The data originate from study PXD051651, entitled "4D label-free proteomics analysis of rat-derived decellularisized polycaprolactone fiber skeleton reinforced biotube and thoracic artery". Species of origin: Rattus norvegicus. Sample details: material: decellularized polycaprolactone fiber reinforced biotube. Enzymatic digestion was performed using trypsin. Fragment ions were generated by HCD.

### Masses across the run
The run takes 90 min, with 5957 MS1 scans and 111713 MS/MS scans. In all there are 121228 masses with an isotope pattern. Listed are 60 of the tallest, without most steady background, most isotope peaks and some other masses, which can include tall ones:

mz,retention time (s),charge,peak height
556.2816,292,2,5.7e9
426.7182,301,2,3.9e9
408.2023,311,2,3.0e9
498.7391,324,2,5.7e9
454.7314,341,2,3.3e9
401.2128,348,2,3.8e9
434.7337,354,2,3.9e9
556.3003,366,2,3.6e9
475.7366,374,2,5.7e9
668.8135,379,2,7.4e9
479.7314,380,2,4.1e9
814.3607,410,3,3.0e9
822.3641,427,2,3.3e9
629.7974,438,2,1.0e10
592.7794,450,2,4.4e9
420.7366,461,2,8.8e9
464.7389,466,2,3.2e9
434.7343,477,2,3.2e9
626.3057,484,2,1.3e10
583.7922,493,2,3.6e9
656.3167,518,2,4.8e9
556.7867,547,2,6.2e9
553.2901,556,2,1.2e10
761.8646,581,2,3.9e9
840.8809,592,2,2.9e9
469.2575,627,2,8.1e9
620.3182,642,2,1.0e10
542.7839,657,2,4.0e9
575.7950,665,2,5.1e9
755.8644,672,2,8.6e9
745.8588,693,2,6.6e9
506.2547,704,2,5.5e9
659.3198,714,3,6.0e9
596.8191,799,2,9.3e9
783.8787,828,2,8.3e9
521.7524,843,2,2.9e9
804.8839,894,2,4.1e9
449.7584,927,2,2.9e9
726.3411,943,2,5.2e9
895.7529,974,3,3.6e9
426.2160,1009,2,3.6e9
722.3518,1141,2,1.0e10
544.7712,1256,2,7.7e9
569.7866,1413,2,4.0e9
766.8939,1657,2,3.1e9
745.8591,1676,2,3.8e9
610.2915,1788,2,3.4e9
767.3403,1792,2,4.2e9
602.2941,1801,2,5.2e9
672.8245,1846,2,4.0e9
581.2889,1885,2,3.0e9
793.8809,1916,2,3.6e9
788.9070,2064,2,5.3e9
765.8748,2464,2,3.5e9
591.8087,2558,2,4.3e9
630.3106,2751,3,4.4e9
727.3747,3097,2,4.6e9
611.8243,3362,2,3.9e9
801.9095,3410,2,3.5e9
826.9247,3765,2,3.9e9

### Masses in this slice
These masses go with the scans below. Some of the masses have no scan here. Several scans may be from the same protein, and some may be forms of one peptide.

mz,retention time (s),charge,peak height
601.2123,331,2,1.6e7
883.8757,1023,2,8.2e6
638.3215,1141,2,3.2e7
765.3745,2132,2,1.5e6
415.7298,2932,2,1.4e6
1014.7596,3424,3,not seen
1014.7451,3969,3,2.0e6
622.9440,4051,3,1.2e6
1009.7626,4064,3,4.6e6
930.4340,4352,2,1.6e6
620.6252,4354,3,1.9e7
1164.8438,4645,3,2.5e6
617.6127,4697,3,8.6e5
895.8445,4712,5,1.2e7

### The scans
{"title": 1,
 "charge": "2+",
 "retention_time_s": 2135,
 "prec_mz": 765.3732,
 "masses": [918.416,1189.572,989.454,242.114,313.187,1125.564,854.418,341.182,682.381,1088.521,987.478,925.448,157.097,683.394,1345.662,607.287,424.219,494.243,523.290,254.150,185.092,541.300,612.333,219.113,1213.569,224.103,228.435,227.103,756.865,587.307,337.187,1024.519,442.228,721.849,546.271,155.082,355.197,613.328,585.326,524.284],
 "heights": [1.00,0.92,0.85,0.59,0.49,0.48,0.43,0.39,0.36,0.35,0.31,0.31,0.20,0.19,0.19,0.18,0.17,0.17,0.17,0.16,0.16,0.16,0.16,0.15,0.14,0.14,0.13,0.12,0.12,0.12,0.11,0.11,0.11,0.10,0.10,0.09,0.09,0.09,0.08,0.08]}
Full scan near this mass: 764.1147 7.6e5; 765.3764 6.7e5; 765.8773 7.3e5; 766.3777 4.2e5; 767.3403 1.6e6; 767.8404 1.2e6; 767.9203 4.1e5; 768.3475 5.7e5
Possible peptides: {"SPGVTVAPEM[+15.9949]C[+57.0215]PIR": "70%", "SPGVTVAPEMC[+57.0215]P[+15.9949]IR": "15%", "SPGVTVAP[+15.9949]EMC[+57.0215]PIR": "15%"}
Same sequence; the site is what is uncertain.
Assignments (best match):
m/z 918.42: y7
m/z 989.45: y8
m/z 1088.52: y9
m/z 1189.57: y10
m/z 1345.66: y12
m/z 185.09: b2
m/z 242.11: b3
m/z 341.18: b4
m/z 442.23: b5
m/z 541.30: b6
m/z 612.33: b7
m/z 854.42: y7-CH4SO
m/z 1024.52: y9-CH4SO
m/z 1125.56: y10-CH4SO
m/z 224.10: b3-H2O
m/z 424.22: b5-H2O
m/z 523.29: b6-H2O
m/z 157.10: a2
m/z 313.19: a4
m/z 756.87: precursor-NH3++
m/z 155.08: PG internal
m/z 227.10: PE internal
m/z 254.15: PGV internal
m/z 355.20: PGVT internal

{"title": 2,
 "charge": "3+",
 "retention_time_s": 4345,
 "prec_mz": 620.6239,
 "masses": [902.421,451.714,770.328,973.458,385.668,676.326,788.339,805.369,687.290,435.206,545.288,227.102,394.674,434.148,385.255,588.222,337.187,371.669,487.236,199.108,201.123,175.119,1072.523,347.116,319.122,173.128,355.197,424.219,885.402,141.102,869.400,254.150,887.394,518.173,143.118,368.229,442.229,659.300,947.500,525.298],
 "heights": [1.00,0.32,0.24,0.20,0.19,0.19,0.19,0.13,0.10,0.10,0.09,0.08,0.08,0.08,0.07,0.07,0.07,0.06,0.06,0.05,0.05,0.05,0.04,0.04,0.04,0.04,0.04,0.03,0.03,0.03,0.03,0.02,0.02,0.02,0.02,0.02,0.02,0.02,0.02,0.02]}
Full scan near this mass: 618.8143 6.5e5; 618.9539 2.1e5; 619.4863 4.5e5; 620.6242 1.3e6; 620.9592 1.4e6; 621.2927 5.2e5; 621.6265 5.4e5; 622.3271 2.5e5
Possible peptides: {"C[+57.0215]WSPGVTVAPEMC[+57.0215]PIR": "99%"}
Assignments:
m/z 175.12: y1
m/z 385.26: y3
m/z 545.29: y4
m/z 676.33: y5
m/z 805.37: y6
m/z 902.42: y7
m/z 451.71: y7++
m/z 973.46: y8
m/z 487.24: y8++
m/z 1072.52: y9
m/z 347.12: b2
m/z 434.15: b3
m/z 588.22: b5
m/z 687.29: b6
m/z 788.34: b7
m/z 368.23: y3-NH3
m/z 659.30: y5-NH3
m/z 394.67: y6-NH3++
m/z 885.40: y7-NH3
m/z 770.33: b7-H2O
m/z 869.40: b8-H2O
m/z 319.12: a2
m/z 173.13: VT-CO internal
m/z 199.11: PE-CO internal
m/z 201.12: VT internal
m/z 227.10: PE internal
m/z 254.15: PGV internal
m/z 355.20: PGVT internal
m/z 518.17: PEMC[+57.0215] internal
m/z 525.30: PGVTVA internal

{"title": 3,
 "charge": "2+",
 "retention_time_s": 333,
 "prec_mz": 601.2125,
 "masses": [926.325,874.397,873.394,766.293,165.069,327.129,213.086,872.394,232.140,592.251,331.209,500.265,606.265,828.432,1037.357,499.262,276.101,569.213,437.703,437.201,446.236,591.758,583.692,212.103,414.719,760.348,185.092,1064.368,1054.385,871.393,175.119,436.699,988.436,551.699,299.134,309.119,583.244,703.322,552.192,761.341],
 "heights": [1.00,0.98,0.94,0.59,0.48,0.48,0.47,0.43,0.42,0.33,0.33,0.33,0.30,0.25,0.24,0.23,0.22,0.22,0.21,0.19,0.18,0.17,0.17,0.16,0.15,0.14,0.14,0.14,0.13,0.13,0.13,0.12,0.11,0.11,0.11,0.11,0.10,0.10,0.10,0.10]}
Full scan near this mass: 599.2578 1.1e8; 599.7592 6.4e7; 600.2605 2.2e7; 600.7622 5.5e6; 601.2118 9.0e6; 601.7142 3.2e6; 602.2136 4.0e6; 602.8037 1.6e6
Possible peptides: {"M[+15.9949]QC[+57.0215]C[+57.0215]C[+57.0215]DVGR": "99%"}
Assignments:
m/z 175.12: y1
m/z 232.14: y2
m/z 331.21: y3
m/z 446.24: y4
m/z 606.27: y5
m/z 766.29: y6
m/z 926.33: y7
m/z 1054.39: y8
m/z 276.10: b2
m/z 1037.36: y8-NH3
m/z 212.10: b2-CH4SO
m/z 569.21: precursor-CH4SO++

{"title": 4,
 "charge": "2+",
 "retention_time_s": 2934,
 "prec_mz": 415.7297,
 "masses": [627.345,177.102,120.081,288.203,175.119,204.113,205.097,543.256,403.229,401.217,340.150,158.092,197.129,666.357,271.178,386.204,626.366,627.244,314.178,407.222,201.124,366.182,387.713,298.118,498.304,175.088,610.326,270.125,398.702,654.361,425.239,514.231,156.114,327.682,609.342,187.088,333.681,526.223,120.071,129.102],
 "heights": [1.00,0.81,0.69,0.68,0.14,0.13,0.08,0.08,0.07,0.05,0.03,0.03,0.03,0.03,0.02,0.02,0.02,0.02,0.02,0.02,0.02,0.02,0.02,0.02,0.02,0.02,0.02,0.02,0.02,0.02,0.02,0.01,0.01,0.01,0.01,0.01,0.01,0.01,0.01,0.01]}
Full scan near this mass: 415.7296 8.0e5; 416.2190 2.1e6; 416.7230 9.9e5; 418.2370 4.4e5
Possible peptides: unidentified

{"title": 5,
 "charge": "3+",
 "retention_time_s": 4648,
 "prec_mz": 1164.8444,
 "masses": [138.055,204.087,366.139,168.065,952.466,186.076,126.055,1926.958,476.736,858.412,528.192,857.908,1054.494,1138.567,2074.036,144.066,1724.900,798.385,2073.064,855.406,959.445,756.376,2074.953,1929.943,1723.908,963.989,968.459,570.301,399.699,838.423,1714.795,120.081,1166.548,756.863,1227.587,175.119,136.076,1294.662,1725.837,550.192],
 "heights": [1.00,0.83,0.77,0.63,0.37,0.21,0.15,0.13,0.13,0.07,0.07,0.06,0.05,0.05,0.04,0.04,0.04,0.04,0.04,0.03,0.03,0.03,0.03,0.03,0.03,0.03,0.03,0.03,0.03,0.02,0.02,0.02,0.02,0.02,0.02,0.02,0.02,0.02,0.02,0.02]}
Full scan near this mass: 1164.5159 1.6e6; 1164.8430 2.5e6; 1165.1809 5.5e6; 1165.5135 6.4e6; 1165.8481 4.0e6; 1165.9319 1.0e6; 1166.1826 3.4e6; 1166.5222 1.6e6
Possible peptides: {"VLPFN[+1768.6395]VTDYC[+57.0215]QLVR": "90%"}
Assignments:
m/z 175.12: y1
m/z 838.42: y6
m/z 1054.49: y8
m/z 756.38: y12++
m/z 138.06: oxonium HexNAc fragment
m/z 144.07: oxonium HexNAc fragment
m/z 168.07: oxonium HexNAc-2H2O
m/z 186.08: oxonium HexNAc-H2O
m/z 204.09: oxonium HexNAc
m/z 366.14: oxonium HexHexNAc
m/z 528.19: oxonium Hex2HexNAc
m/z 963.99: Y1++
m/z 1138.57: Y2+Fuc++
m/z 1227.59: Y4++
m/z 1723.91: Y0
m/z 1926.96: Y1
m/z 120.08: F immonium
m/z 136.08: Y immonium
m/z 1724.90: Y0 iso1

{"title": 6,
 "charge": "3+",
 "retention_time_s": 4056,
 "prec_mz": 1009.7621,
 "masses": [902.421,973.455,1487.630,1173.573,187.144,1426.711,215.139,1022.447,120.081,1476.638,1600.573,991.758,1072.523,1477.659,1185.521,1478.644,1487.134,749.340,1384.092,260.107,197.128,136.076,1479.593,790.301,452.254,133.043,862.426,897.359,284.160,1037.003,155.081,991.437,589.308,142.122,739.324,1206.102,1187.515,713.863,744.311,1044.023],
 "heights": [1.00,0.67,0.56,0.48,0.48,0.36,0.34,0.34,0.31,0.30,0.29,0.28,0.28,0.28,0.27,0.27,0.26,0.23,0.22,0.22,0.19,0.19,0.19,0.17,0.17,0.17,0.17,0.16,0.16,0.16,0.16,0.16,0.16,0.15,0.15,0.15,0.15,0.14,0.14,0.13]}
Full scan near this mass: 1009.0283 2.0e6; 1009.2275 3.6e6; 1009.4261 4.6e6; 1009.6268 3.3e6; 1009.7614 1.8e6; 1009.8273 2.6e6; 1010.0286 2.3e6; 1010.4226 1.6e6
Possible peptides: {"MQC[+57.0215]C[+57.0215]C[+57.0215]DVGRC[+57.0215]WSPGVTVAPEMC[+57.0215]PIR selected as M+1": "90%"}
Assignments:
m/z 902.42: y7
m/z 973.46: y8
m/z 1072.52: y9
m/z 1173.57: y10
m/z 1426.71: y13
m/z 713.86: y13++
m/z 1037.00: y18++
m/z 1384.09: y23++
m/z 260.11: b2
m/z 1600.57: b12
m/z 133.04: C(cam) immonium

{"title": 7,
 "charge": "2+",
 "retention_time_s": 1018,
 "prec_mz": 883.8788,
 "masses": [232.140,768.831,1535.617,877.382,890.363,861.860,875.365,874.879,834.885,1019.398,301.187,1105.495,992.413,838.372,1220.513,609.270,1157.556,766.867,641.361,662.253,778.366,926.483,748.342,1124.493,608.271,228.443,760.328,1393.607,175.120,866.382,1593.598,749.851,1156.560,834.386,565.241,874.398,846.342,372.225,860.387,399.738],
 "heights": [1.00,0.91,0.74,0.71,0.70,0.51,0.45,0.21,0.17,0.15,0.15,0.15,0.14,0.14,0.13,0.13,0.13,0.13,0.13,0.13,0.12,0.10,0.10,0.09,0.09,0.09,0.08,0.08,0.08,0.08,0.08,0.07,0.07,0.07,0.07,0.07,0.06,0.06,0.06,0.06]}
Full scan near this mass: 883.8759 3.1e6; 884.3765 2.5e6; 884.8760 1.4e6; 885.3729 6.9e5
Possible peptides: {"TEC[+57.0215]RDIDEC[+57.0215]LQN[+0.9840]GR": "99%"}
Assignments:
m/z 175.12: y1
m/z 232.14: y2
m/z 748.34: y6
m/z 877.38: y7
m/z 992.41: y8
m/z 1105.50: y9
m/z 1220.51: y10
m/z 768.83: y12++
m/z 662.25: b5
m/z 890.36: b7
m/z 1019.40: b8
m/z 1535.62: b12
m/z 760.33: y12-NH3++
m/z 874.88: precursor-H2O++
m/z 875.37: precursor-NH3++

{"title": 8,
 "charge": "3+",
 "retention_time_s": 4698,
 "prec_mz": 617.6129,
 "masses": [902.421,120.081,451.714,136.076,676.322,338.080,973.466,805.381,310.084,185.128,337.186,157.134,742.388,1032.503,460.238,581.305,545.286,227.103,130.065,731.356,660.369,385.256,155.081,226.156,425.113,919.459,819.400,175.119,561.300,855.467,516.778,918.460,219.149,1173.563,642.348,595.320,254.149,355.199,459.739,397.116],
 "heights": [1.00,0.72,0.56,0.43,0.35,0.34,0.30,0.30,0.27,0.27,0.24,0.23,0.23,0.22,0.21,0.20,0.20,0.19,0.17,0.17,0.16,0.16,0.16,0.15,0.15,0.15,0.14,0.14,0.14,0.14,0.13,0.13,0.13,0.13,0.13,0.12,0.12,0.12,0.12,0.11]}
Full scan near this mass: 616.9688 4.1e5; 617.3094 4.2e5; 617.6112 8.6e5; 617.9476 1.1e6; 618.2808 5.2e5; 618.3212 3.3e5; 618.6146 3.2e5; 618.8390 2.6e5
Against scan 2, the neutral mass is about 9.03 Da lighter. Shared peaks include scan 2's y1, y3, y4, y5, y7, y7++ and y8. Moved by the same mass: scan 2's b2 to 338.08, b3 to 425.11.
Possible peptides: {"C[+47.9847]WSPGVTVAPEMC[+57.0215]PIR": "85%"}
Assignments:
m/z 175.12: y1
m/z 385.26: y3
m/z 545.29: y4
m/z 676.32: y5
m/z 902.42: y7
m/z 451.71: y7++
m/z 973.47: y8
m/z 1173.56: y10
m/z 338.08: b2
m/z 425.11: b3
m/z 310.08: a2
m/z 397.12: a3
m/z 155.08: PG internal
m/z 227.10: PE internal
m/z 254.15: PGV internal
m/z 355.20: PGVT internal

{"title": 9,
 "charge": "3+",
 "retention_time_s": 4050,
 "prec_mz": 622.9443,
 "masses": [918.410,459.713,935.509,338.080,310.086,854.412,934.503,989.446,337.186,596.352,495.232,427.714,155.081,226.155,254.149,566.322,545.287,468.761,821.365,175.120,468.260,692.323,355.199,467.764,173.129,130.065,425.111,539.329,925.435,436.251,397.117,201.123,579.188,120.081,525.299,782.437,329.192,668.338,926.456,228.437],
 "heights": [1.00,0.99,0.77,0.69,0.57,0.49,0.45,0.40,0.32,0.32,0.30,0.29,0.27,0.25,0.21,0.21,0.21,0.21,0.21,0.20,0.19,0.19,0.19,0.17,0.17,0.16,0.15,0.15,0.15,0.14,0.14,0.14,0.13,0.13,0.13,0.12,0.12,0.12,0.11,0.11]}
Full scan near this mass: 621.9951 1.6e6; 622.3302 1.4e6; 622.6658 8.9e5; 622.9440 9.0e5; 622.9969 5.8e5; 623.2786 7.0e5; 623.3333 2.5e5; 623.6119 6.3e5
Against scan 8, the neutral mass is about 15.99 Da heavier. The peaks in common include scan 8's b2, b3, y1 and y4. Shifted by that mass, divided by the ion's charge: scan 8's y5 to 692.32, y7 to 918.41, y7++ to 459.71, y8 to 989.45.
Possible peptides: {"C[+47.9847]WSPGVTVAPEM[+15.9949]C[+57.0215]PIR": "85%"}
Assignments:
m/z 175.12: y1
m/z 545.29: y4
m/z 692.32: y5
m/z 821.37: y6
m/z 918.41: y7
m/z 459.71: y7++
m/z 989.45: y8
m/z 495.23: y8++
m/z 338.08: b2
m/z 425.11: b3
m/z 579.19: b5
m/z 427.71: y7-CH4SO++
m/z 310.09: a2
m/z 397.12: a3
m/z 155.08: PG internal
m/z 173.13: VT-CO internal
m/z 201.12: VT internal
m/z 254.15: PGV internal
m/z 355.20: PGVT internal
m/z 525.30: PGVTVA internal

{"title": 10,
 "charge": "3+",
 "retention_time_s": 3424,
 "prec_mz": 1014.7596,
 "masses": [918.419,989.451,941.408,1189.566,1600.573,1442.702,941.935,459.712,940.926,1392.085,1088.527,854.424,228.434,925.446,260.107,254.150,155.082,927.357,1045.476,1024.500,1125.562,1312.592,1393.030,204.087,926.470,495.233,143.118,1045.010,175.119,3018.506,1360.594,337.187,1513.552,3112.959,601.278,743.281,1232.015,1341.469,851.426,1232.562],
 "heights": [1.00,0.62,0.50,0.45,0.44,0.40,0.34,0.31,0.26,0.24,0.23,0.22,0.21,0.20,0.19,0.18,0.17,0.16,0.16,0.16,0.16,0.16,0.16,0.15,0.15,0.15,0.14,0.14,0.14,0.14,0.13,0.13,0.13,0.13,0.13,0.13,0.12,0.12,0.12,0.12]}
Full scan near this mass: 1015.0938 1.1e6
Relative to scan 9, the neutral mass is about 1175.45 Da heavier. The peaks in common include scan 9's y1, y7, y7++, y8 and y8++. Shifted by that mass: that scan's b2 to 1513.55 (b11 here), b3 to 1600.57 (b12 here).
Possible peptides: {"MQC[+57.0215]C[+57.0215]C[+57.0215]DVGRC[+57.0215]WSPGVTVAPEM[+15.9949]C[+57.0215]PIR": "90%"}
Assignments:
m/z 175.12: y1
m/z 918.42: y7
m/z 459.71: y7++
m/z 989.45: y8
m/z 495.23: y8++
m/z 1088.53: y9
m/z 1189.57: y10
m/z 1442.70: y13
m/z 1045.01: y18++
m/z 1392.09: y23++
m/z 260.11: b2
m/z 1513.55: b11
m/z 1600.57: b12
m/z 927.36: b15++
m/z 854.42: y7-CH4SO
m/z 155.08: PG internal
m/z 254.15: PGV internal

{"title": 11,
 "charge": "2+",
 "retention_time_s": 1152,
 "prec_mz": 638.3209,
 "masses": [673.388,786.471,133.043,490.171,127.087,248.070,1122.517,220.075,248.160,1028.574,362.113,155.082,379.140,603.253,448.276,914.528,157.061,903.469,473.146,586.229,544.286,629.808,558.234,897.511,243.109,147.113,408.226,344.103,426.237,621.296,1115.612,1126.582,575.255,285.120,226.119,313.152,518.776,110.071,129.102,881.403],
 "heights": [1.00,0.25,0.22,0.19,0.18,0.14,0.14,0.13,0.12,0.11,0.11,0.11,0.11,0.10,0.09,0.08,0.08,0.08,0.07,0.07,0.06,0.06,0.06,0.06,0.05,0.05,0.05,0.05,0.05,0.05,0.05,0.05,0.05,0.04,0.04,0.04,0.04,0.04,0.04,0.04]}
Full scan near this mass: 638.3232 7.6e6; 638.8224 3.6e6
Possible peptides: {"C[+57.0215]SNQLPQSITK": "99%"}
Assignments:
m/z 147.11: y1
m/z 248.16: y2
m/z 448.28: y4
m/z 673.39: y6
m/z 786.47: y7
m/z 914.53: y8
m/z 1028.57: y9
m/z 1115.61: y10
m/z 248.07: b2
m/z 362.11: b3
m/z 490.17: b4
m/z 603.25: b5
m/z 129.10: y1-H2O
m/z 897.51: y8-NH3
m/z 344.10: b3-H2O
m/z 473.15: b4-NH3
m/z 586.23: b5-NH3
m/z 133.04: a1
m/z 220.08: a2
m/z 629.81: precursor-NH3++
m/z 226.12: PQ internal
m/z 243.11: NQ internal
m/z 313.15: PQS internal
m/z 426.24: LPQS internal

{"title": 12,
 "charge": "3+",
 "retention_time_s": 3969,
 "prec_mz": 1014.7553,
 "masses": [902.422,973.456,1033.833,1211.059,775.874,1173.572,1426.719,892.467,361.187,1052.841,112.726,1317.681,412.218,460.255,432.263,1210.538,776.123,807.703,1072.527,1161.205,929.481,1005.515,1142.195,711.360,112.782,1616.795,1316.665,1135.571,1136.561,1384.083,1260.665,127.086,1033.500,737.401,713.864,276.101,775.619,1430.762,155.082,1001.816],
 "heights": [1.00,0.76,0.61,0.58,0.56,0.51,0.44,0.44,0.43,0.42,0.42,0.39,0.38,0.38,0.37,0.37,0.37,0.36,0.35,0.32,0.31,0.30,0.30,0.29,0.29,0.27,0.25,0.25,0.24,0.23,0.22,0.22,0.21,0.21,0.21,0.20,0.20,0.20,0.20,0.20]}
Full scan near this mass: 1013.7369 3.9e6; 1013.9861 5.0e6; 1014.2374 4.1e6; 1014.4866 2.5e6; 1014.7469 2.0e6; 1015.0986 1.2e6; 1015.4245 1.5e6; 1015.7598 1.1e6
Against scan 2, the neutral mass is about 1182.39 Da heavier. Recurring here: that scan's y7, y8 and y9.
Possible peptides: {"M[+15.9949]QC[+57.0215]C[+57.0215]C[+57.0215]DVGRC[+57.0215]WSPGVTVAPEMC[+57.0215]PIR": "90%"}
Assignments:
m/z 902.42: y7
m/z 973.46: y8
m/z 1072.53: y9
m/z 1173.57: y10
m/z 1426.72: y13
m/z 713.86: y13++
m/z 1384.08: y23++
m/z 276.10: b2

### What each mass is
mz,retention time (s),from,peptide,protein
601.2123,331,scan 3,M[+15.9949]QC[+57.0215]C[+57.0215]C[+57.0215]DVGR,Fbn1
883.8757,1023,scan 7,TEC[+57.0215]RDIDEC[+57.0215]LQN[+0.9840]GR,Fbn1
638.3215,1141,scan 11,C[+57.0215]SNQLPQSITK,Fbn1
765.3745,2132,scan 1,SPGVTVAPEM[+15.9949]C[+57.0215]PIR (site uncertain),Fbn1
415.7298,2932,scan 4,not assigned,-
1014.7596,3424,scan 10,MQC[+57.0215]C[+57.0215]C[+57.0215]DVGRC[+57.0215]WSPGVTVAPEM[+15.9949]C[+57.0215]PIR,Fbn1
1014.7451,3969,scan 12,M[+15.9949]QC[+57.0215]C[+57.0215]C[+57.0215]DVGRC[+57.0215]WSPGVTVAPEMC[+57.0215]PIR,Fbn1
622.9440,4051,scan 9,C[+47.9847]WSPGVTVAPEM[+15.9949]C[+57.0215]PIR,Fbn1
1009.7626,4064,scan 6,MQC[+57.0215]C[+57.0215]C[+57.0215]DVGRC[+57.0215]WSPGVTVAPEMC[+57.0215]PIR selected as M+1,Fbn1
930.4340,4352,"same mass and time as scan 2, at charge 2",C[+57.0215]WSPGVTVAPEMC[+57.0215]PIR,Fbn1
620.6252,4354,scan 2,C[+57.0215]WSPGVTVAPEMC[+57.0215]PIR,Fbn1
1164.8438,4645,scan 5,VLPFN[+1768.6395]VTDYC[+57.0215]QLVR,Fbn1
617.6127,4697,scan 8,C[+47.9847]WSPGVTVAPEMC[+57.0215]PIR,Fbn1
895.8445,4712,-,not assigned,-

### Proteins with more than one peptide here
- Scans 1, 2, 3, 5, 6, 7, 8, 9, 10, 11 and 12: 7 peptides of Fibrillin-1 (Fbn1, A6HPX0). These scans cover residues 345-380, 445-458 and 527-540 of its 2872 residues.